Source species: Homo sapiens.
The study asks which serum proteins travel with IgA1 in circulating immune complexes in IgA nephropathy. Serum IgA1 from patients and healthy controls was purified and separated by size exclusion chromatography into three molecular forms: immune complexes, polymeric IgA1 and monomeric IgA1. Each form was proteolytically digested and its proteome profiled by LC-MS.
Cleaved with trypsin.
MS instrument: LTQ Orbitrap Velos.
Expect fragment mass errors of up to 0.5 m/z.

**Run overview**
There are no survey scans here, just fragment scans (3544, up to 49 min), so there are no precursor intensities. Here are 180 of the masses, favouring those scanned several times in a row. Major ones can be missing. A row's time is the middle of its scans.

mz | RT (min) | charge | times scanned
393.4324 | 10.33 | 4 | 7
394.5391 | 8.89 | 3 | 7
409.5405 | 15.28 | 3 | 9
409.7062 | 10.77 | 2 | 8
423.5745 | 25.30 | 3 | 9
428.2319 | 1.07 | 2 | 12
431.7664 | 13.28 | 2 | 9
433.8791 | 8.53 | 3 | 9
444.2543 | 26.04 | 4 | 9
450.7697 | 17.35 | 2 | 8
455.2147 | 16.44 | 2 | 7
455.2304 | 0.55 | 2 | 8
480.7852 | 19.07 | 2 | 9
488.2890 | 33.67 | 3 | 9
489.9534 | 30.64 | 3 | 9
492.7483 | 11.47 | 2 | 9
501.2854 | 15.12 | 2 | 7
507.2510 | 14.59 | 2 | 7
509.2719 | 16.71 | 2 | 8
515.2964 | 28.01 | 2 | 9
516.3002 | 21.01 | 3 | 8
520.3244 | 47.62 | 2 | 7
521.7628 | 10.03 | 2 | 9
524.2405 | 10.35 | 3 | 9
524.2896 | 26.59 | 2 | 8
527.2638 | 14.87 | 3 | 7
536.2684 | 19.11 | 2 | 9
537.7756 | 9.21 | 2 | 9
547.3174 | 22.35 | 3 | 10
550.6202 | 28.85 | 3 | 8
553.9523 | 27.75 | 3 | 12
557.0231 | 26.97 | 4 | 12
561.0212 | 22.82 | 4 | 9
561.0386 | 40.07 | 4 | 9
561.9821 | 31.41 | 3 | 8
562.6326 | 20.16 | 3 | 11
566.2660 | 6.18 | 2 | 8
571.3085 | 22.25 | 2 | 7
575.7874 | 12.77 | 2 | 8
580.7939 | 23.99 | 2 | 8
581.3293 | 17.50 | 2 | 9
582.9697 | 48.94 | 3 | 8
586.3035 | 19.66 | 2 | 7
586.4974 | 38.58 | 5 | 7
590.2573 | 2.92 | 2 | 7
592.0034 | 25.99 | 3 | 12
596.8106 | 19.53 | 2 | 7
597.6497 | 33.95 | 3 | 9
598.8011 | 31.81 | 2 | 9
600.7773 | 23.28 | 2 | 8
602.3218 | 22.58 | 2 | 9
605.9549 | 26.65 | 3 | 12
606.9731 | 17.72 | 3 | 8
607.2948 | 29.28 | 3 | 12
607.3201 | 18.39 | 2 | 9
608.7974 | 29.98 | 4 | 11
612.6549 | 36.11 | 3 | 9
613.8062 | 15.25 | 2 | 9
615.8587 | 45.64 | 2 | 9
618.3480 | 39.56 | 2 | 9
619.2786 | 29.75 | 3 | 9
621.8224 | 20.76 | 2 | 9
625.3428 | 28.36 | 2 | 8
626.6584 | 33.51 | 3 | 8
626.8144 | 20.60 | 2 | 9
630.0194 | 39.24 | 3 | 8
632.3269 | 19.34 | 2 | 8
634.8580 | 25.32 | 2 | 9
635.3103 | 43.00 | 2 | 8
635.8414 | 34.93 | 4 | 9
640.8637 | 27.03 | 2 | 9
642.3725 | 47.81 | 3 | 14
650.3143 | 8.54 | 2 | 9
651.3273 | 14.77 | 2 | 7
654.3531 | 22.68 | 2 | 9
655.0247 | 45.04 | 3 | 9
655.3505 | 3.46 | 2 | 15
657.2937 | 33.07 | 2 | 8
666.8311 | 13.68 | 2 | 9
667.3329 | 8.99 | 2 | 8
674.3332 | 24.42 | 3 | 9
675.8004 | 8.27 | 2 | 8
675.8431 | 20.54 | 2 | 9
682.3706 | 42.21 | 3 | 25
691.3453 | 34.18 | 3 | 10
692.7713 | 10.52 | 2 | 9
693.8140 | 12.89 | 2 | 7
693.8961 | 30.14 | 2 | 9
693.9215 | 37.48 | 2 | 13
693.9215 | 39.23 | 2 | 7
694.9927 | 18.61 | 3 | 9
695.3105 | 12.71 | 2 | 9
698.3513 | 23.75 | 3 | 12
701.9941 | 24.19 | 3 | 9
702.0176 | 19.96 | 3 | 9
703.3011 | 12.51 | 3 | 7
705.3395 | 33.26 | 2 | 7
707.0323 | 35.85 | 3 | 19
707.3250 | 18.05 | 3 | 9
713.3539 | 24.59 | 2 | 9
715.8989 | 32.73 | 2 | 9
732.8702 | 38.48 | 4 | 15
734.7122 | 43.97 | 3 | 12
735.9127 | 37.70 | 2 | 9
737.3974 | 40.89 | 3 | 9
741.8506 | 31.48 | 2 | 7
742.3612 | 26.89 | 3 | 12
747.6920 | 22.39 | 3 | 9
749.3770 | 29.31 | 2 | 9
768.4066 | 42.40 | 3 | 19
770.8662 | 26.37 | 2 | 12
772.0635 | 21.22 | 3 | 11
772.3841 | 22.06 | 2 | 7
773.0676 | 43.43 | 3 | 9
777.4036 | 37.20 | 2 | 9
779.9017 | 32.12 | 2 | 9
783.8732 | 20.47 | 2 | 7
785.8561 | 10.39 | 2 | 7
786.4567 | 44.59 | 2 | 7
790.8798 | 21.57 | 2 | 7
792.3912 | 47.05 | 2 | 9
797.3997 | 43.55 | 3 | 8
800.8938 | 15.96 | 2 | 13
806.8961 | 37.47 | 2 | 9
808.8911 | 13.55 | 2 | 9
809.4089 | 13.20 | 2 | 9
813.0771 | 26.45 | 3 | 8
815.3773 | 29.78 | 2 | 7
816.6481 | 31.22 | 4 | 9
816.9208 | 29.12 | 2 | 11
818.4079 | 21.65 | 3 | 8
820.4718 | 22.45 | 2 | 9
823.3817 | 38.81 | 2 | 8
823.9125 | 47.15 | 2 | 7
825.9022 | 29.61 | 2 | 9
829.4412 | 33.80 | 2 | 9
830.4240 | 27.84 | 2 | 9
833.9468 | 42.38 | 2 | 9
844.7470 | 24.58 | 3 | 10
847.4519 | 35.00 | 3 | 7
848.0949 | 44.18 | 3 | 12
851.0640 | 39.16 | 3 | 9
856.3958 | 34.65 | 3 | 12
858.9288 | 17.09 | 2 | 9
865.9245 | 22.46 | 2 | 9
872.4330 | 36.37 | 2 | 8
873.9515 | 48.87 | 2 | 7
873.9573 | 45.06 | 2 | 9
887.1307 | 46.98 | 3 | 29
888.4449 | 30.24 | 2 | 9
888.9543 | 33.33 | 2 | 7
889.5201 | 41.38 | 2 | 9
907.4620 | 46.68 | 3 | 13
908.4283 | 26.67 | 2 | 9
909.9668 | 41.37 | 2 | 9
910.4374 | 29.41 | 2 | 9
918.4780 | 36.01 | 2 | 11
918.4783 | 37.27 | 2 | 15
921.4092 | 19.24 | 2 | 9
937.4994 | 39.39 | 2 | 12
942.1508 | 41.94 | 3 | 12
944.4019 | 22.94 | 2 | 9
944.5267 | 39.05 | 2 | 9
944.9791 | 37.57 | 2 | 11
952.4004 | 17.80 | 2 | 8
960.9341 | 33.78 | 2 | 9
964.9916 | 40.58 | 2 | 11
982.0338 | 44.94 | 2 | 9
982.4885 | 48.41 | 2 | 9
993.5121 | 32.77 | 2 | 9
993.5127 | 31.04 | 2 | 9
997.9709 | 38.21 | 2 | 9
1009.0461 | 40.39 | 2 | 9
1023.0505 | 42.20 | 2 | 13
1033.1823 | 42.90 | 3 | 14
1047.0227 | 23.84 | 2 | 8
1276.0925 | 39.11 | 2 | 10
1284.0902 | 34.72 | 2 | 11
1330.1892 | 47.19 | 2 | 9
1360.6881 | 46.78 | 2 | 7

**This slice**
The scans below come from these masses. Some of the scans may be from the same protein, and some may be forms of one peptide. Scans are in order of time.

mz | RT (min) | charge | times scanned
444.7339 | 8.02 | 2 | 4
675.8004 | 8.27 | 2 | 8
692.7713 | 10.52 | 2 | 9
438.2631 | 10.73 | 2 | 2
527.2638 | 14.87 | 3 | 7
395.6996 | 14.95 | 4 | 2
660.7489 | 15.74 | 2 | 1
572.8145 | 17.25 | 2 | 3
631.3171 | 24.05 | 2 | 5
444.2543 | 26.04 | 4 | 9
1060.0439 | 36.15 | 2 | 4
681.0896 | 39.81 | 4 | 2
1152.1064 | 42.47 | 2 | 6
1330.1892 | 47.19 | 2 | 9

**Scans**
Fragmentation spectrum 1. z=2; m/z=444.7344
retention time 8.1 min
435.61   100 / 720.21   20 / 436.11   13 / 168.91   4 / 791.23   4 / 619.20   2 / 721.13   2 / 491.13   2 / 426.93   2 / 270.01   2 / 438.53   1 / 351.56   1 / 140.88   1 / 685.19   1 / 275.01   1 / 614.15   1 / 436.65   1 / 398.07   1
What each peak is: 275.01 [y3]; 619.20 [y6]; 720.21 [y7]; 791.23 [y8]; 168.91 [b2]; 270.01 [b3]; 398.07 [b4]; 614.15 [b6]; 685.19 [b7]; 435.61 [p-H2O^2]; 721.13 [y7 isotope]
Peptide call: PATQCLAGK
Confidence in the match: 0.99
Alternatives: none
Protein: Immunoglobulin heavy constant alpha 1 (IGHA1, P01876)

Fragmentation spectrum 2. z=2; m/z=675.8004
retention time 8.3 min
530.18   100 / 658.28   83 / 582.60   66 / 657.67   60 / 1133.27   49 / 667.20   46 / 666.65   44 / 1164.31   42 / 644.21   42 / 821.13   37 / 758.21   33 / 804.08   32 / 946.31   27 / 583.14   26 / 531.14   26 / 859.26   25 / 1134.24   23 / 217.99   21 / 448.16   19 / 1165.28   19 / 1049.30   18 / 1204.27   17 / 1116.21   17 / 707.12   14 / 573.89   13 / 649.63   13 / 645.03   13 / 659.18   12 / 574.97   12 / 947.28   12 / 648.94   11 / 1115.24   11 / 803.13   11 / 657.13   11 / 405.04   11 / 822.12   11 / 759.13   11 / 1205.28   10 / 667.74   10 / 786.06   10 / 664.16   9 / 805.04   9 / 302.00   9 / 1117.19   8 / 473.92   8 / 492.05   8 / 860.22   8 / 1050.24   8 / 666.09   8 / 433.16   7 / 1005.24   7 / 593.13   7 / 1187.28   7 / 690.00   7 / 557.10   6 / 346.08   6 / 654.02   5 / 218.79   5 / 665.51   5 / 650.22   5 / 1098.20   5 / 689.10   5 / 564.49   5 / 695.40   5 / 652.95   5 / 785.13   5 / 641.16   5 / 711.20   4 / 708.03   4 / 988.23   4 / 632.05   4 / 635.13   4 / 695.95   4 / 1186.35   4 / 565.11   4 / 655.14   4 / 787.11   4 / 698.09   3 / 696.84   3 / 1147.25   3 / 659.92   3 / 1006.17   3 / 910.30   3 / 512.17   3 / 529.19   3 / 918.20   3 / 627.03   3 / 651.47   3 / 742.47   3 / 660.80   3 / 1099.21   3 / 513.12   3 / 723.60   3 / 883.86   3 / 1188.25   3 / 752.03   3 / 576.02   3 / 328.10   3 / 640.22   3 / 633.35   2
What each peak is: 217.99 [y2]; 346.08 [y3]; 433.16 [y4]; 530.18 [y5]; 644.21 [y6]; 758.21 [y7]; 859.26 [y8]; 946.31 [y9]; 1049.30 [y10]; 1164.31 [y11]; 582.60 [y11^2]; 302.00 [b3]; 405.04 [b4]; 492.05 [b5]; 593.13 [b6]; 707.12 [b7]; 821.13 [b8]; 918.20 [b9]; 1005.24 [b10]; 1133.27 [b11]; 1204.27 [b12]; 328.10 [y3-H2O]; 512.17 [y5-H2O]; 689.10 [b7-H2O]; 690.00 [b7-NH3]; 803.13 [b8-H2O]; 988.23 [b10-NH3]; 1115.24 [b11-H2O]; 1116.21 [b11-NH3]; 1186.35 [b12-H2O]; 1187.28 [b12-NH3]; 565.11 [a6]; 473.92 [b5-H2O or y9^2]; 666.65 [p-H2O^2]; 531.14 [y5 isotope]; 645.03 [y6 isotope]; 708.03 [b7 isotope]; 759.13 [y7 isotope]; 822.12 [b8 isotope]; 860.22 [y8 isotope]; 947.28 [y9 isotope]; 1006.17 [b10 isotope]; 1050.24 [y10 isotope]; 1117.19 [b11-NH3 isotope]; 1134.24 [b11 isotope]; 1165.28 [y11 isotope]; 1188.25 [b12-NH3 isotope]; 1205.28 [b12 isotope]
Peptide call: SVDCSTNNPSQAK
Confidence in the match: 0.99
Alternatives: none
Protein: Clusterin (CLU, P10909)

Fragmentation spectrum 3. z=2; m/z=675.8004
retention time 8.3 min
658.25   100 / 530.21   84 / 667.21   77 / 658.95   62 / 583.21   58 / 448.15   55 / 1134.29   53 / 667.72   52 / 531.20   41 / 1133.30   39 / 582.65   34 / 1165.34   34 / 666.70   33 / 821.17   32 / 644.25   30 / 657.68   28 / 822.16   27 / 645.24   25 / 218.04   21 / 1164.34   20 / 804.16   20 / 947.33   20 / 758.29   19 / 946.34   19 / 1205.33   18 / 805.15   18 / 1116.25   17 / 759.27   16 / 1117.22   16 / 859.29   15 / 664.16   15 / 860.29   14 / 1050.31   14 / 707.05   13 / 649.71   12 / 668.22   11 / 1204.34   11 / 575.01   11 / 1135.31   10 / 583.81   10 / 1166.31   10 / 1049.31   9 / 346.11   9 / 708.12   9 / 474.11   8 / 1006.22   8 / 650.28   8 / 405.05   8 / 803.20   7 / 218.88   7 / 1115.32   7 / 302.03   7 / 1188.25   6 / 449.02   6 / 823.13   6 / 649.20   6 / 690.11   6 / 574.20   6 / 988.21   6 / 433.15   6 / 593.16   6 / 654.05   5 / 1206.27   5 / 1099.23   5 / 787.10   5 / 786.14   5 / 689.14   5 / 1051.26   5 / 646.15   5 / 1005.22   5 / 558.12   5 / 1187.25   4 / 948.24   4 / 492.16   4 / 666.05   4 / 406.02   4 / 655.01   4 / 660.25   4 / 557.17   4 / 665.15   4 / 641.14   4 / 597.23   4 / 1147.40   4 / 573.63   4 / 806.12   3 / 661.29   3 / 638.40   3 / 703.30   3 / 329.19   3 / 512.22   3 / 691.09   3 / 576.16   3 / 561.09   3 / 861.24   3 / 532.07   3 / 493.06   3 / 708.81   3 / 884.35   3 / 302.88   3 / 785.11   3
The same precursor as scan 2 and at about the same time. The peaks in common include that scan's y4, y5, y6, y7, y8, y9, y10 and y11.
What each peak is: 218.04 [y2]; 346.11 [y3]; 433.15 [y4]; 530.21 [y5]; 644.25 [y6]; 758.29 [y7]; 859.29 [y8]; 946.34 [y9]; 1049.31 [y10]; 1164.34 [y11]; 583.21 [y11^2]; 302.03 [b3]; 405.05 [b4]; 492.16 [b5]; 593.16 [b6]; 707.05 [b7]; 821.17 [b8]; 1005.22 [b10]; 1133.30 [b11]; 1204.34 [b12]; 512.22 [y5-H2O]; 1147.40 [y11-NH3]; 474.11 [b5-H2O]; 575.01 [b6-H2O]; 689.14 [b7-H2O]; 690.11 [b7-NH3]; 803.20 [b8-H2O]; 804.16 [b8-NH3]; 988.21 [b10-NH3]; 1115.32 [b11-H2O]; 1116.25 [b11-NH3]; 666.70 [p-H2O^2]; 667.72 [p-NH3^2]; 576.16 [b6-H2O isotope]; 691.09 [b7-NH3 isotope]
Peptide call: SVDCSTNNPSQAK
Confidence in the match: 0.99
Alternatives: none
Protein: Clusterin (CLU, P10909)

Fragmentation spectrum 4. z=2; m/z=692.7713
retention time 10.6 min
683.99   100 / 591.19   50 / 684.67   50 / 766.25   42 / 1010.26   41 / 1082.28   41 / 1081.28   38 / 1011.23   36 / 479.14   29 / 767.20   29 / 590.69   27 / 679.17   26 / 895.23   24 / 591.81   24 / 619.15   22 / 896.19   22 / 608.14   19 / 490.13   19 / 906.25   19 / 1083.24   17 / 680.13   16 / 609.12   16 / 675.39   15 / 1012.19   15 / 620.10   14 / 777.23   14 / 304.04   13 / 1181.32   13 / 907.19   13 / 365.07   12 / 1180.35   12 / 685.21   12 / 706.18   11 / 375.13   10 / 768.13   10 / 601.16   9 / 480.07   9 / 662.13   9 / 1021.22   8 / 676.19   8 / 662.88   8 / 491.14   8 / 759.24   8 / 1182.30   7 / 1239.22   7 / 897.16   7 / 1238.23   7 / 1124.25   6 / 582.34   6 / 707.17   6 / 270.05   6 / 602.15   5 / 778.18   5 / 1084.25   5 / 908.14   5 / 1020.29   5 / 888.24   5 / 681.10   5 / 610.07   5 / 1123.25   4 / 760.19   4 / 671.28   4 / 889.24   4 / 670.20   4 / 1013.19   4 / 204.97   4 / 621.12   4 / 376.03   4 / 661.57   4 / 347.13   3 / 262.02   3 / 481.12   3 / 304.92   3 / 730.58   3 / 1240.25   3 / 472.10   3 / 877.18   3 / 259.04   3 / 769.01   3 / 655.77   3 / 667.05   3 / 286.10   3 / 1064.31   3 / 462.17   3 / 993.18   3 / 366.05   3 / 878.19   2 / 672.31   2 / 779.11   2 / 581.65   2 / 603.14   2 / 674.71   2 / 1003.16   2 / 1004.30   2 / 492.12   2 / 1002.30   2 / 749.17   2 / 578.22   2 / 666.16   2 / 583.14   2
What each peak is: 262.02 [y2]; 365.07 [y3]; 479.14 [y4]; 608.14 [y5]; 679.17 [y6]; 766.25 [y7]; 895.23 [y8]; 1010.26 [y9]; 1081.28 [y10]; 1180.35 [y11]; 590.69 [y11^2]; 204.97 [b2]; 304.04 [b3]; 375.13 [b4]; 490.13 [b5]; 619.15 [b6]; 706.18 [b7]; 777.23 [b8]; 906.25 [b9]; 1020.29 [b10]; 1123.25 [b11]; 662.13 [y6-NH3]; 877.18 [y8-H2O]; 1064.31 [y10-NH3]; 286.10 [b3-H2O]; 472.10 [b5-H2O]; 601.16 [b6-H2O]; 759.24 [b8-H2O]; 888.24 [b9-H2O]; 1002.30 [b10-H2O]; 683.99 [p-H2O^2]; 684.67 [p-NH3^2]; 366.05 [y3 isotope]; 376.03 [b4 isotope]; 480.07 [y4 isotope]; 491.14 [b5 isotope]; 707.17 [b7 isotope]; 760.19 [b8-H2O isotope]; 778.18 [b8 isotope]; 907.19 [b9 isotope]
Peptide call: TCVADESAENCDK
Confidence in the match: 0.99
Alternatives: none
Protein: Albumin (ALB, P02768)

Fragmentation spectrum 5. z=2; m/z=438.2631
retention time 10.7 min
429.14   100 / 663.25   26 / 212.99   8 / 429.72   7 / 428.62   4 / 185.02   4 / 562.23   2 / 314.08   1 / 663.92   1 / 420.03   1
What each peak is: 562.23 [y6]; 663.25 [y7]; 212.99 [b2]; 314.08 [b3]; 185.02 [a2]; 429.14 [p-H2O^2]
Peptide call: VLTATVSGK
Confidence in the match: 0.55
Alternatives: none
Protein: Inter-alpha-trypsin inhibitor heavy chain H4 (ITIH4, Q14624), if the peptide is right

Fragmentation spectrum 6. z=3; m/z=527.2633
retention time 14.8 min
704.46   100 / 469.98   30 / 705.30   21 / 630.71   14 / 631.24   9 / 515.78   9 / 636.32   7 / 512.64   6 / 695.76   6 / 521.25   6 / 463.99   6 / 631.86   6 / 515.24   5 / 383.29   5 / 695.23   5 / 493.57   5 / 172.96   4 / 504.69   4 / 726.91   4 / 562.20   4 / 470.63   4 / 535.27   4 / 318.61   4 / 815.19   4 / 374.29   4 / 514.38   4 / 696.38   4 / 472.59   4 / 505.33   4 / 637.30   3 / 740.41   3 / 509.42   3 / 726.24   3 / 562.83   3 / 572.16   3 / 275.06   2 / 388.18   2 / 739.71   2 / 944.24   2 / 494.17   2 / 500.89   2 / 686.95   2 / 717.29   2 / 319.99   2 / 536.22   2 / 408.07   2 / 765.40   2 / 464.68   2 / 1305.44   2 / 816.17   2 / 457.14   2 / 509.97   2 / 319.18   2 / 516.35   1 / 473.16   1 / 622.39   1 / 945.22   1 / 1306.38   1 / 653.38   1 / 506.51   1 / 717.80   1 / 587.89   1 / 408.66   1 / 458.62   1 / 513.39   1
What each peak is: 535.27 [y5]; 636.32 [y6]; 318.61 [y6^2]; 765.40 [y7]; 383.29 [y7^2]; 504.69 [y9^2]; 562.20 [y10^2]; 572.16 [b5]; 815.19 [b7]; 944.24 [b8]; 472.59 [b8^2]; 637.30 [y6 isotope]; 816.17 [b7 isotope]; 945.22 [b8 isotope]
Peptide call: EVEVDRSETSTSLK
Confidence in the match: 0.90
Alternatives: none
Protein: Collagen alpha-1(XII) chain (COL12A1, Q99715)

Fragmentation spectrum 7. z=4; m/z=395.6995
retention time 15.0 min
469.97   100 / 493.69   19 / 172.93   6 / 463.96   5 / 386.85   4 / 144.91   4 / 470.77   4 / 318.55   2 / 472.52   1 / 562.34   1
What each peak is: 318.55 [y6^2]; 463.96 [b8-H2O^2]
Peptide call: EVEVDRSETSTSLK
Confidence in the match: 0.60
Alternatives: none
Protein: Collagen alpha-1(XII) chain (COL12A1, Q99715), if the peptide is right

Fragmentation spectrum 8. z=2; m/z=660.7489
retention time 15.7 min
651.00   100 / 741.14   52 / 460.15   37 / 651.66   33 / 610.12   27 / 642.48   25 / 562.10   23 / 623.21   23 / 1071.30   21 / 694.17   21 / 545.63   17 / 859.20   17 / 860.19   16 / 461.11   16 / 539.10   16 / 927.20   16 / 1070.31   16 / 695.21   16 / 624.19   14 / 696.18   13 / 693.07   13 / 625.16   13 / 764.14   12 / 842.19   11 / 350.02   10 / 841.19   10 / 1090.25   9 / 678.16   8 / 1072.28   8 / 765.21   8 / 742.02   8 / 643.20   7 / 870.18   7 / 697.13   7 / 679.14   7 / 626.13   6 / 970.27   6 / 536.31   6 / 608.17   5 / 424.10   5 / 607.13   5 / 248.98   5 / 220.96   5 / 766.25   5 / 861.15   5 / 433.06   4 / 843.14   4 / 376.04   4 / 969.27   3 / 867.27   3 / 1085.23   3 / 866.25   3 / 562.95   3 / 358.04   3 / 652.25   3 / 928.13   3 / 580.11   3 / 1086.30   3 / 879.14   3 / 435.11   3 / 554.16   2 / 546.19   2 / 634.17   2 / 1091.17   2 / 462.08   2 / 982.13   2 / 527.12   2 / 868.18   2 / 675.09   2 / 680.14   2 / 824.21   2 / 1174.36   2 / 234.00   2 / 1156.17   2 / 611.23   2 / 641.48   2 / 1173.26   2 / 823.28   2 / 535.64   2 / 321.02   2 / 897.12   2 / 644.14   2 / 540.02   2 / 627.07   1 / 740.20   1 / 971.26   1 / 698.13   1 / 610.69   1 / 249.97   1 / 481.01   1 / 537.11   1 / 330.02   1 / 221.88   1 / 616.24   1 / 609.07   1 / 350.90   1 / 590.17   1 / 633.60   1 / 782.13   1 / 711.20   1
What each peak is: 424.10 [y4]; 539.10 [y5]; 610.12 [y6]; 741.14 [y7]; 870.18 [y8]; 927.20 [y9]; 1090.25 [y10]; 545.63 [y10^2]; 580.11 [b5]; 376.04 [b3-H2O]; 433.06 [b4-H2O]; 562.10 [b5-H2O]; 693.07 [b6-H2O]; 764.14 [b7-H2O]; 879.14 [b8-H2O]; 982.13 [b9-H2O]; 1085.23 [b10-H2O]; 651.66 [p-H2O^2]; 540.02 [y5 isotope]; 562.95 [b5-H2O isotope]; 742.02 [y7 isotope]; 765.21 [b7-H2O isotope]; 928.13 [y9 isotope]; 1086.30 [b10-H2O isotope]; 1091.17 [y10 isotope]
Peptide call: ETYGEMADCCAK
Confidence in the match: 0.99
Alternatives: none
Protein: Albumin (ALB, P02768)

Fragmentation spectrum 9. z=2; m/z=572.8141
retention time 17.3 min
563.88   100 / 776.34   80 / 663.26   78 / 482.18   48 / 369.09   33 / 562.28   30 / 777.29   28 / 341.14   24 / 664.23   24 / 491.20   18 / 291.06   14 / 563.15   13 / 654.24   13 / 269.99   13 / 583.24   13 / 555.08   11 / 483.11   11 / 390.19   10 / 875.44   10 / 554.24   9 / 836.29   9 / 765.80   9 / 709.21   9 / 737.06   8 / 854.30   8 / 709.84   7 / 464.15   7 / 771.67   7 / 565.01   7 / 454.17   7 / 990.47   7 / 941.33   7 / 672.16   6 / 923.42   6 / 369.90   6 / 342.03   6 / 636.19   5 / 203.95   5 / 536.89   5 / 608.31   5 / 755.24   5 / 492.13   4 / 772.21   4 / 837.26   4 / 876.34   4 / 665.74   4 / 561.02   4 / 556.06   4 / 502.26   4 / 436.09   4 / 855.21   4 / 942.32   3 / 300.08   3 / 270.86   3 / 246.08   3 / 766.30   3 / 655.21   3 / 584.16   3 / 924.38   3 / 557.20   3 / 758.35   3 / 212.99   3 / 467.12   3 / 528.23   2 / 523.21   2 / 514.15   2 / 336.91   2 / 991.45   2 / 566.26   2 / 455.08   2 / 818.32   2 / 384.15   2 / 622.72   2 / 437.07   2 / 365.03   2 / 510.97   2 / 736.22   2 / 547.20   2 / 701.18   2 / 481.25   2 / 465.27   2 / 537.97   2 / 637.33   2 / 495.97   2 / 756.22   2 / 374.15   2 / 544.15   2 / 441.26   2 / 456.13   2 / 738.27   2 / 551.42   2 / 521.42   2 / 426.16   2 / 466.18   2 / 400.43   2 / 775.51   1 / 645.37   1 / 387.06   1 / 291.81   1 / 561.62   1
What each peak is: 291.06 [y3]; 390.19 [y4]; 491.20 [y5]; 562.28 [y6]; 663.26 [y7]; 776.34 [y8]; 875.44 [y9]; 990.47 [y10]; 269.99 [b3]; 369.09 [b4]; 482.18 [b5]; 583.24 [b6]; 654.24 [b7]; 755.24 [b8]; 854.30 [b9]; 941.33 [b10]; 758.35 [y8-H2O]; 464.15 [b5-H2O]; 636.19 [b7-H2O]; 836.29 [b9-H2O]; 923.42 [b10-H2O]; 341.14 [a4]; 454.17 [a5]; 563.88 [p-H2O^2]; 369.90 [b4 isotope]; 465.27 [b5-H2O isotope]; 483.11 [b5 isotope]; 492.13 [y5 isotope]; 563.15 [y6 isotope]; 584.16 [b6 isotope]; 637.33 [b7-H2O isotope]; 655.21 [b7 isotope]; 664.23 [y7 isotope]; 756.22 [b8 isotope]; 777.29 [y8 isotope]; 837.26 [b9-H2O isotope]; 855.21 [b9 isotope]; 876.34 [y9 isotope]; 924.38 [b10-H2O isotope]; 942.32 [b10 isotope]; 991.45 [y10 isotope]
Peptide call: GPDVLTATVSGK
Confidence in the match: 0.99
Alternatives: none
Protein: Inter-alpha-trypsin inhibitor heavy chain H4 (ITIH4, Q14624)

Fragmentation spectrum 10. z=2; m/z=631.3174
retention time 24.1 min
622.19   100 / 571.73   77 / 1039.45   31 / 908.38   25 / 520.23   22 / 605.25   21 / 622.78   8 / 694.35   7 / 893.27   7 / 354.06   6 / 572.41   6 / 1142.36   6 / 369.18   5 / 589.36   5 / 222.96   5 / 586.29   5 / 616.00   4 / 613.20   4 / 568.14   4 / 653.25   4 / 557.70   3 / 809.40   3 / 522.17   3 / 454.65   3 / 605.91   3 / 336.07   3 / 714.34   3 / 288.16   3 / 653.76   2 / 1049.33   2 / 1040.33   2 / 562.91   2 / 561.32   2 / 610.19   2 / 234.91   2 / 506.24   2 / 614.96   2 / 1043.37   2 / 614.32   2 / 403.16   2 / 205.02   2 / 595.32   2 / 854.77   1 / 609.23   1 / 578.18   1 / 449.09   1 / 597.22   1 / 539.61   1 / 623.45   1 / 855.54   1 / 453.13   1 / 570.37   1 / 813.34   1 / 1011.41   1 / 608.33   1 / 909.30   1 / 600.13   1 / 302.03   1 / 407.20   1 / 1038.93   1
What each peak is: 222.96 [y2]; 354.06 [y3]; 453.13 [y4]; 568.14 [y5]; 893.27 [y8]; 1049.33 [y9]; 369.18 [b3]; 694.35 [b6]; 809.40 [b7]; 908.38 [b8]; 454.65 [b8^2]; 1039.45 [b9]; 520.23 [b9^2]; 1142.36 [b10]; 571.73 [b10^2]; 336.07 [y3-H2O]; 622.19 [p-H2O^2]; 909.30 [b8 isotope]; 1040.33 [b9 isotope]
Peptide call: LVRPEVDVMCT
Confidence in the match: 0.99
Alternatives: none
Protein: Albumin (ALB, P02768)

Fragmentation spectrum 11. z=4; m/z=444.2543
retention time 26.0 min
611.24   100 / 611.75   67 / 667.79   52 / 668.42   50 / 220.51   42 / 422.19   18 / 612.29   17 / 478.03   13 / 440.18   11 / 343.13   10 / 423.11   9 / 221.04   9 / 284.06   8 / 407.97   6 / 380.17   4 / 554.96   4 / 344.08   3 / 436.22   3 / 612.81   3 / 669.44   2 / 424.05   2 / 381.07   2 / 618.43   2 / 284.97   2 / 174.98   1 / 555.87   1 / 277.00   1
What each peak is: 343.13 [y3]; 440.18 [y4]; 220.51 [y4^2]; 554.96 [b10^2]; 611.24 [b11^2]; 407.97 [b11^3]; 667.79 [b12^2]; 422.19 [y4-H2O]; 478.03 [b5 or b13^3]
Peptide call: GVALHRPDVYLLPPAR
Confidence in the match: 0.85
Alternatives: none
Protein: Immunoglobulin heavy constant mu (IGHM, P01871) (or a close relative)

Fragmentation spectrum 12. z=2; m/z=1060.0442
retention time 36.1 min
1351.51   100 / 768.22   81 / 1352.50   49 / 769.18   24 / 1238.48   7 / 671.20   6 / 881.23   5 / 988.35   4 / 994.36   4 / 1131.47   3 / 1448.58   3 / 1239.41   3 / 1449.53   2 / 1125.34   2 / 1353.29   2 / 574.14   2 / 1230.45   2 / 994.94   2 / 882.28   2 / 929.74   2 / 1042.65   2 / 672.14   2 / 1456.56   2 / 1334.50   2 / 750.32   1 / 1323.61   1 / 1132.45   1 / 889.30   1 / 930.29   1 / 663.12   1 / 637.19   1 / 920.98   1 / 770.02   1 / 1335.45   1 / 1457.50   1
What each peak is: 574.14 [y5]; 671.20 [y6]; 768.22 [y7]; 881.23 [y8]; 994.36 [y9]; 1131.47 [y10]; 988.35 [b9]; 1125.34 [b10]; 1238.48 [b11]; 1351.51 [b12]; 1448.58 [b13]; 672.14 [y6 isotope]; 769.18 [y7 isotope]; 882.28 [y8 isotope]; 1132.45 [y10 isotope]; 1239.41 [b11 isotope]; 1352.50 [b12 isotope]; 1449.53 [b13 isotope]
Peptide call: SGNTFRPEVHLLPPPSEEL
Confidence in the match: 0.99
Alternatives: none
Protein: Immunoglobulin heavy constant alpha 1 (IGHA1, P01876) (or a close relative)

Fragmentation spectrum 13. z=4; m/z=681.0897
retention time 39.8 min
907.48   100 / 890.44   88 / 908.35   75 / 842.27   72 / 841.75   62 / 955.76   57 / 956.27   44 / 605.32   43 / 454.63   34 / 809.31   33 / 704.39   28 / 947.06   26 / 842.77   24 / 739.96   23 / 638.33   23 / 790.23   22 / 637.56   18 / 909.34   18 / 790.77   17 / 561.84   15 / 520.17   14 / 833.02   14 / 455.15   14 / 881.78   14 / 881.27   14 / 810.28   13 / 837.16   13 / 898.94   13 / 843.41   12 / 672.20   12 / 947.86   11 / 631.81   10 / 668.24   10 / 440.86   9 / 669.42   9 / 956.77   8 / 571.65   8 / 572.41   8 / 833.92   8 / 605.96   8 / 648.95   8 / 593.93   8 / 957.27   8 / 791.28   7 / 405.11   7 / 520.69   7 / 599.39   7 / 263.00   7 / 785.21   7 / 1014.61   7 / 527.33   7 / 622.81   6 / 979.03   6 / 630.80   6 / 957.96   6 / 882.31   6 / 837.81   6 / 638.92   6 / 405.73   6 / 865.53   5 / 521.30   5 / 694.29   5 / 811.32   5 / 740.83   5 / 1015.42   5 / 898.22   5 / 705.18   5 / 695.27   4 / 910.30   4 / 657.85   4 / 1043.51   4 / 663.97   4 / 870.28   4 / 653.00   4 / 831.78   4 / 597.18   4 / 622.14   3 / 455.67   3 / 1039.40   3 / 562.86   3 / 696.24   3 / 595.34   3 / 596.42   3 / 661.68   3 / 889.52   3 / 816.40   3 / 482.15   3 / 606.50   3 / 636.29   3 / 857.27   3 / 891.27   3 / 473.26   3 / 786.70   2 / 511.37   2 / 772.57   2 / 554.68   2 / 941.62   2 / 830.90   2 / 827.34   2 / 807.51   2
Against scan 10, this peptide measures about 1459.71 Da heavier. The peaks in common include scan 10's b6, b7, b8^2 and b9^2.
What each peak is: 704.39 [y11^2]; 739.96 [y12^2]; 842.27 [y14^2]; 561.84 [y14^3]; 907.48 [y15^2]; 605.32 [y15^3]; 837.16 [y21^3]; 595.34 [b5]; 694.29 [b6]; 809.31 [b7]; 454.63 [b8^2]; 520.17 [b9^2]; 833.02 [y14-H2O^2]; 890.44 [b8-H2O]; 790.77 [y13^2 or b14-H2O^2]; 810.28 [b7 isotope]; 891.27 [b8-H2O isotope]
Peptide call: LVRPEVDVMCTAFHDNEETFLKK
Confidence in the match: 0.99
Alternatives: none
Protein: Albumin (ALB, P02768)

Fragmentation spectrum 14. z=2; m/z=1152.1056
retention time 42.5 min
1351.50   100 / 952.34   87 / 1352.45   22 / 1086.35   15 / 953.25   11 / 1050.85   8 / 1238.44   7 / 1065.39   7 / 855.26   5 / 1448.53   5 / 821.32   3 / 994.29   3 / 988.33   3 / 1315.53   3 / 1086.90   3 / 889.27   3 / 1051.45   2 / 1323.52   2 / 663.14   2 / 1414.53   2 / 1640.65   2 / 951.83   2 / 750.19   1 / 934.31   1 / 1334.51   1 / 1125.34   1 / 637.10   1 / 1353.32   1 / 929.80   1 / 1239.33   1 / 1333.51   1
Relative to scan 12, this peptide measures about 184.12 Da heavier. The peaks in common include that scan's b9, b10, b11, b12 and b13. Moved by the same mass: that scan's y6 to 855.26 (y8 here), y7 to 952.34 (y9 here), y8 to 1065.39 (y10 here), y10 to 1315.53 (y12 here).
What each peak is: 855.26 [y8]; 952.34 [y9]; 1065.39 [y10]; 1315.53 [y12]; 821.32 [y15^2]; 663.14 [b6]; 889.27 [b8]; 988.33 [b9]; 1125.34 [b10]; 1238.44 [b11]; 1351.50 [b12]; 1448.53 [b13]; 994.29 [b18^2]; 1050.85 [b19^2]; 1086.35 [b20^2]; 1333.51 [b12-H2O]; 1334.51 [b12-NH3]; 953.25 [y9 isotope]; 1239.33 [b11 isotope]; 1352.45 [b12 isotope]
Peptide call: SGNTFRPEVHLLPPPSEELAL
Confidence in the match: 0.99
Alternatives: none
Protein: Immunoglobulin heavy constant alpha 1 (IGHA1, P01876) (or a close relative)

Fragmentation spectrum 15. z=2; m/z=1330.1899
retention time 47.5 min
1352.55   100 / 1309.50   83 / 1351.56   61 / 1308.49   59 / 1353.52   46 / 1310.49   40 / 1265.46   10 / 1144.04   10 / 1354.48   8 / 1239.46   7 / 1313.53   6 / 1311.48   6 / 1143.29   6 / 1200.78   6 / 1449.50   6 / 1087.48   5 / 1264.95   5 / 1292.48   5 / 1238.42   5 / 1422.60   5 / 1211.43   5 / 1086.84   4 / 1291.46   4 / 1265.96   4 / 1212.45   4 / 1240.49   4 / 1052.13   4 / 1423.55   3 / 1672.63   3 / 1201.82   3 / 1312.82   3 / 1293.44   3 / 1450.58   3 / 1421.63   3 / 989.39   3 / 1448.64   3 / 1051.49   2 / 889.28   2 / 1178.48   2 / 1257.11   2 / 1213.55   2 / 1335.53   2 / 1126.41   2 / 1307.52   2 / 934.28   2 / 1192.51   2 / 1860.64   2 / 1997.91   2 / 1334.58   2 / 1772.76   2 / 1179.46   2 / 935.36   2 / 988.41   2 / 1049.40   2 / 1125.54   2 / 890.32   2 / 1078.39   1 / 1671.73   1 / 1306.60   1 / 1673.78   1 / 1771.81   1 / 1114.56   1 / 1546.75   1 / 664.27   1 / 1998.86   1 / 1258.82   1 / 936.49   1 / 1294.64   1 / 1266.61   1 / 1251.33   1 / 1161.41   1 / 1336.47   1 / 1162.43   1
Relative to scan 14, the neutral mass is about 356.17 Da heavier. Shared peaks include scan 14's b8, b11, b12 and b13. Shifted by that mass: scan 14's y8 to 1211.43 (y11 here), y9 to 1308.49 (y12 here), y10 to 1421.63 (y13 here).
What each peak is: 1211.43 [y11]; 1308.49 [y12]; 1421.63 [y13]; 889.28 [b8]; 1238.42 [b11]; 1351.56 [b12]; 1448.64 [b13]; 1291.46 [y12-NH3]; 890.32 [b8 isotope]; 1212.45 [y11 isotope]
Peptide call: SGNTFRPEVHLLPPPSEELALNEL
Confidence in the match: 0.99
Alternatives: none
Protein: Immunoglobulin heavy constant alpha 1 (IGHA1, P01876) (or a close relative)

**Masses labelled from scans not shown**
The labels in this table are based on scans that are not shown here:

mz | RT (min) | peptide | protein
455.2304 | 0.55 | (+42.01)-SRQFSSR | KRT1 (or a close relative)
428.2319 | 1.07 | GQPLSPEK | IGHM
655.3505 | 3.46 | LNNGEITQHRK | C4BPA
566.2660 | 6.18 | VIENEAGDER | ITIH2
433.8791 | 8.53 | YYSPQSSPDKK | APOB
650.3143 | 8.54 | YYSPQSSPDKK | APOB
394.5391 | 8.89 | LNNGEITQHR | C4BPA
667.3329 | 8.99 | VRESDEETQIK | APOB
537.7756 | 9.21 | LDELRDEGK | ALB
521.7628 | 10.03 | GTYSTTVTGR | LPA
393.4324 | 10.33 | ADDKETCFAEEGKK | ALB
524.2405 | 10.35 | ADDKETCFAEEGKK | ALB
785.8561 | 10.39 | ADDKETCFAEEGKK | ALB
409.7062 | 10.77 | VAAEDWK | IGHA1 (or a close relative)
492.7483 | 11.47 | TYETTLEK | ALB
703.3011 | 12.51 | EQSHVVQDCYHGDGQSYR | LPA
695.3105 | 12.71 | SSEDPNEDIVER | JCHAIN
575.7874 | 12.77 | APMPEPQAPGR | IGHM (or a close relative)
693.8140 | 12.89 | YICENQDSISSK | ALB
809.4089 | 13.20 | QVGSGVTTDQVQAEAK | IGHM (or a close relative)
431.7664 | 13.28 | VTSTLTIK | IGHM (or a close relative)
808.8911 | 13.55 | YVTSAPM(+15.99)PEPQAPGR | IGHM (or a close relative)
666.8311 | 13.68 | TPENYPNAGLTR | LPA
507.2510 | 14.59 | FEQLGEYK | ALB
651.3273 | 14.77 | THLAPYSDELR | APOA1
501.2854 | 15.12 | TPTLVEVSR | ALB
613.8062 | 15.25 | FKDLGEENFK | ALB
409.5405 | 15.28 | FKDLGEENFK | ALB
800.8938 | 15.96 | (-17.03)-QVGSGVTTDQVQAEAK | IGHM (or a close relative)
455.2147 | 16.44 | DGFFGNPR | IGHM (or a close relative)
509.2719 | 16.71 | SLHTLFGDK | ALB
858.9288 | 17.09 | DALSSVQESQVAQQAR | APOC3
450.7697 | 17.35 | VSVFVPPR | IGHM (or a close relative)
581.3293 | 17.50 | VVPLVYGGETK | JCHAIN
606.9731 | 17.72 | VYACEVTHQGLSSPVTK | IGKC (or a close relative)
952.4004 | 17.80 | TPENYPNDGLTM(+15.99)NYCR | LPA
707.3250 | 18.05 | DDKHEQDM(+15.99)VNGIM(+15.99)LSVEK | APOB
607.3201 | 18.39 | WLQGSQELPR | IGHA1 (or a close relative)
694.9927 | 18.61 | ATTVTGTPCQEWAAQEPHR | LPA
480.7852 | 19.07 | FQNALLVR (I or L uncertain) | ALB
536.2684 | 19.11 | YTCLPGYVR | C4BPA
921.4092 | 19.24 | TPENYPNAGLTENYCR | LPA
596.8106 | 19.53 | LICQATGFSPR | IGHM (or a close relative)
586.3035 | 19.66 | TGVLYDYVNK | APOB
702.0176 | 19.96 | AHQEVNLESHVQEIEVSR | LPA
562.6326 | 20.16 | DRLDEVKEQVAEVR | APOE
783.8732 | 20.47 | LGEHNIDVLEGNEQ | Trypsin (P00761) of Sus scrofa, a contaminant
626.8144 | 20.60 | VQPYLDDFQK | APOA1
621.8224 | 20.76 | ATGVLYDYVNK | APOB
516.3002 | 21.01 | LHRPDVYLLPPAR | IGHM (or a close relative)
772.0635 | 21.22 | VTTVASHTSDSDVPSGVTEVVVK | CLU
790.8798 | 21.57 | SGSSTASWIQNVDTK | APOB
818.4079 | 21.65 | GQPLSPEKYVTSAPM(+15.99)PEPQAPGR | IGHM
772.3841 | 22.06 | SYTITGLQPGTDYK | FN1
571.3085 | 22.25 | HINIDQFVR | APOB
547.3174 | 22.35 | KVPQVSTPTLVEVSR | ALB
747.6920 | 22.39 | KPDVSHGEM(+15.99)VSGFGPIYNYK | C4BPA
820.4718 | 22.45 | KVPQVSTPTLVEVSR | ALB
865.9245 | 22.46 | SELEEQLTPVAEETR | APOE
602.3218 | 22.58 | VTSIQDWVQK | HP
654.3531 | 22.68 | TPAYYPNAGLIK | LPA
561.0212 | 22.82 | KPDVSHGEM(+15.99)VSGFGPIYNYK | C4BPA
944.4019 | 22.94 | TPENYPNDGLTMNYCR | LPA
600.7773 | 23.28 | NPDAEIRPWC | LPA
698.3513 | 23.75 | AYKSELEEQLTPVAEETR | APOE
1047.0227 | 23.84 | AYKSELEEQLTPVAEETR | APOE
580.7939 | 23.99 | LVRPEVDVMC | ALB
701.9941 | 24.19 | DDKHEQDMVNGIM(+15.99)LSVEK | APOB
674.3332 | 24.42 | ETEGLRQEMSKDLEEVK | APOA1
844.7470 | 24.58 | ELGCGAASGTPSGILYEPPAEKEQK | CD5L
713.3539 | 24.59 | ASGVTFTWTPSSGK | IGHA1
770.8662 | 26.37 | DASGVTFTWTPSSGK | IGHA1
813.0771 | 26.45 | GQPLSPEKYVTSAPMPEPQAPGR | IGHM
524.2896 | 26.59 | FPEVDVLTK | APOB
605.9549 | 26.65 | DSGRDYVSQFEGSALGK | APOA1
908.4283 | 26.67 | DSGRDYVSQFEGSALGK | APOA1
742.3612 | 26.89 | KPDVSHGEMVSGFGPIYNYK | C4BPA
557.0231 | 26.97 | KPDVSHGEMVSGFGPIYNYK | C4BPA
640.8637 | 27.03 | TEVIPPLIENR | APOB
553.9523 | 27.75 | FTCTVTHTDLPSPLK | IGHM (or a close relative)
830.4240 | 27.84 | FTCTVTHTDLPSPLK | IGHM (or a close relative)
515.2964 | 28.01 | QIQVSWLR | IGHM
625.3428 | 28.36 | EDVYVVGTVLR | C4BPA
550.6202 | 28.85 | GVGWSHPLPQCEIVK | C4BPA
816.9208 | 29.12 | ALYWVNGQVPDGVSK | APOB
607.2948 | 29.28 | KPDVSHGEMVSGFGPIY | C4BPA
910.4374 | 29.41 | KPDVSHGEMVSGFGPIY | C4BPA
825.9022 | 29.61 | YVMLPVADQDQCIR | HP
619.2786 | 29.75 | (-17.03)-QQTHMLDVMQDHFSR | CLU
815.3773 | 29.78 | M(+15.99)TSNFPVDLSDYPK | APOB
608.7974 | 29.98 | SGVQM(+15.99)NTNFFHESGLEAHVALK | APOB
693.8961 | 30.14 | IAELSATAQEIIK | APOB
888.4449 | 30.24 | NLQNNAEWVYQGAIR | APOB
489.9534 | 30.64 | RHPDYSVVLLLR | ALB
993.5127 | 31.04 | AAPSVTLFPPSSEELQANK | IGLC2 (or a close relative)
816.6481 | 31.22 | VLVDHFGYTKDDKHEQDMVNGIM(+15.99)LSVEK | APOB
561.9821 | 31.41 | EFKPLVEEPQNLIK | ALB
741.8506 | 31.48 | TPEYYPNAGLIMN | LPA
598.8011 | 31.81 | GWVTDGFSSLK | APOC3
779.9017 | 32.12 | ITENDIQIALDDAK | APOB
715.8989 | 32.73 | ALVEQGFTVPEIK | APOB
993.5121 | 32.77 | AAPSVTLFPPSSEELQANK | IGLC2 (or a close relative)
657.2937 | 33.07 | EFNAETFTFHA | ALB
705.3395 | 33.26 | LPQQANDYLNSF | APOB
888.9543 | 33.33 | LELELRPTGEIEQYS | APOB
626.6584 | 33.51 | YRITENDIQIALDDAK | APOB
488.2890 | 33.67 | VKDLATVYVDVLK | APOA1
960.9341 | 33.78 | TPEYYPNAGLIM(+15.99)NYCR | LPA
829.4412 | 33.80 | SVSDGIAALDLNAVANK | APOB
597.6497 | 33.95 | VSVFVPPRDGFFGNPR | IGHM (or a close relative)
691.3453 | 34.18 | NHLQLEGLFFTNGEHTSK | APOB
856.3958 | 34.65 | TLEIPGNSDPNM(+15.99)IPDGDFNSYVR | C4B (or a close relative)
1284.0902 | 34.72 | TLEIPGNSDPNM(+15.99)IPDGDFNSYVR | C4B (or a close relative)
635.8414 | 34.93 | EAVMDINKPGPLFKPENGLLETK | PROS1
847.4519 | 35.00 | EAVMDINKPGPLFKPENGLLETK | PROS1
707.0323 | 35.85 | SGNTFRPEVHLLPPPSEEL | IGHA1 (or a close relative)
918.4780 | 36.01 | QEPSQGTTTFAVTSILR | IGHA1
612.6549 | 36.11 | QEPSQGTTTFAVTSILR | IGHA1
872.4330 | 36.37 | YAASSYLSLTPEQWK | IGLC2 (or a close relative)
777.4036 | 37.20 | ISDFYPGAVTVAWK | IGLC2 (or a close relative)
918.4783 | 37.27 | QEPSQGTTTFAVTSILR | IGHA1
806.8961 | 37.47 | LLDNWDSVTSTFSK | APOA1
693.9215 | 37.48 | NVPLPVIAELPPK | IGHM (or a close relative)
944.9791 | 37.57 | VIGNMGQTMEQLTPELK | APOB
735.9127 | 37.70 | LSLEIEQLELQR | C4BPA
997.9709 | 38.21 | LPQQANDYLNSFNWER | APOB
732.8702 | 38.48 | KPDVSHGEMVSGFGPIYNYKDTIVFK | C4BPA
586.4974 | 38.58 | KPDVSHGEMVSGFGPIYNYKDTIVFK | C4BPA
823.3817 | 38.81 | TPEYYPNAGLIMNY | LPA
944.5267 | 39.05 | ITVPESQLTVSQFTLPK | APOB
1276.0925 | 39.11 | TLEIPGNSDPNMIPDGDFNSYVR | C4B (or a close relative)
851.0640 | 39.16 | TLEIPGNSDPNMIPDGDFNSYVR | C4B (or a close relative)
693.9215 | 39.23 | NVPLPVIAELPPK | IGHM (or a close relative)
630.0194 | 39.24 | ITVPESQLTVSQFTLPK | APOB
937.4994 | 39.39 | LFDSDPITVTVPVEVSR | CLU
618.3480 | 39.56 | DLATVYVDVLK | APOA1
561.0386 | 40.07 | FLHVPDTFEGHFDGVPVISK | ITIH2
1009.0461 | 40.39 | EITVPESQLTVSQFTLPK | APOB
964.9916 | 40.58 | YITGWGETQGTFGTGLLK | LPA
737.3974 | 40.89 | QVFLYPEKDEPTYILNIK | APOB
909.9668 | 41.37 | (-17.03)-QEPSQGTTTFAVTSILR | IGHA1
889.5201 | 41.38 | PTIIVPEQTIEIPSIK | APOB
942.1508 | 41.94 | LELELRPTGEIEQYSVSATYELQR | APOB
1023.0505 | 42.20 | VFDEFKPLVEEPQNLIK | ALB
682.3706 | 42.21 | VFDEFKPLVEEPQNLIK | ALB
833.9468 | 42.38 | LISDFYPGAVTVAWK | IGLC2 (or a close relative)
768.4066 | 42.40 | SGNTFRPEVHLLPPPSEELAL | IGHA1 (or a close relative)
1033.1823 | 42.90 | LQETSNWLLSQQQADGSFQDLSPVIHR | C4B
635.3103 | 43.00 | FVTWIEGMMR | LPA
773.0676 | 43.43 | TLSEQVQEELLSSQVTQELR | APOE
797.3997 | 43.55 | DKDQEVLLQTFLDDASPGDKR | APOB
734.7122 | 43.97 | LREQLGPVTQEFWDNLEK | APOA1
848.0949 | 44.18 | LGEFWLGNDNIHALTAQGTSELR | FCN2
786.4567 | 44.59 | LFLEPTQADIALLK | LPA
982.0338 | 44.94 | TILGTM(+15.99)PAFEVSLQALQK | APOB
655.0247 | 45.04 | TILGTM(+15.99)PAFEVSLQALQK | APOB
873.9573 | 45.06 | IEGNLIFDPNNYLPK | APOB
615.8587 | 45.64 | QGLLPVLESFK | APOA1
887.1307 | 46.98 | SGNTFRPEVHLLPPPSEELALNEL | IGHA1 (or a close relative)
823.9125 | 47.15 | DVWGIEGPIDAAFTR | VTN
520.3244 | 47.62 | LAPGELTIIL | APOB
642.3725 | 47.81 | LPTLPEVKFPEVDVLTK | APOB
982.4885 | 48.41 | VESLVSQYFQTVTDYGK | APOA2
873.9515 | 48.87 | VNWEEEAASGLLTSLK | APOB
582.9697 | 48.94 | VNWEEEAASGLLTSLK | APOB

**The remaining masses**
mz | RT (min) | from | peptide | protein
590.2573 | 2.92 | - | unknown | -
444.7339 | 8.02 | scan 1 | PATQCLAGK | IGHA1
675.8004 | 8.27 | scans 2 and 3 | SVDCSTNNPSQAK | CLU
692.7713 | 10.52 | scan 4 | TCVADESAENCDK | ALB
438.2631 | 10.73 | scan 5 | VLTATVSGK (uncertain) | ITIH4, if the peptide is right
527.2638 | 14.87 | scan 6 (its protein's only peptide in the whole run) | EVEVDRSETSTSLK | COL12A1 (rests on one peptide)
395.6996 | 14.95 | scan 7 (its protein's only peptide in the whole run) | EVEVDRSETSTSLK (uncertain) | COL12A1, if the peptide is right (rests on one peptide)
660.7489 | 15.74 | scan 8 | ETYGEMADCCAK | ALB
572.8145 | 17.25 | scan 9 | GPDVLTATVSGK | ITIH4
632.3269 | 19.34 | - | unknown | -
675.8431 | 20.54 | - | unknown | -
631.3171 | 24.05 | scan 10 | LVRPEVDVMCT | ALB
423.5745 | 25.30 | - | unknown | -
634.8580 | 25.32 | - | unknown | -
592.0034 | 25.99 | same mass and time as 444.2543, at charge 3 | GVALHRPDVYLLPPAR | IGHM (or a close relative)
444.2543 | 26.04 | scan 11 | GVALHRPDVYLLPPAR | IGHM (or a close relative)
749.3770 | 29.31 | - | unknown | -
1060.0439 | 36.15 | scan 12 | SGNTFRPEVHLLPPPSEEL | IGHA1 (or a close relative)
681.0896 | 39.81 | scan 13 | LVRPEVDVMCTAFHDNEETFLKK | ALB
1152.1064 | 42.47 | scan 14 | SGNTFRPEVHLLPPPSEELAL | IGHA1 (or a close relative)
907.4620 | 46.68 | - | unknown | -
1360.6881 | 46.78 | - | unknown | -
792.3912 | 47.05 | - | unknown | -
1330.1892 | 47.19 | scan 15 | SGNTFRPEVHLLPPPSEELALNEL | IGHA1 (or a close relative)

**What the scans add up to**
- Scans 1, 12, 14 and 15: 4 peptides of Immunoglobulin heavy constant alpha 1 (IGHA1, P01876). These scans cover residues 73-81 and 222-245 of its 398 residues. 3 of the peptides could also come from a close relative.
- Scans 4, 8, 10 and 13: 4 peptides of Albumin (ALB, P02768). These scans cover residues 76-88, 106-117 and 139-161 of its 609 residues.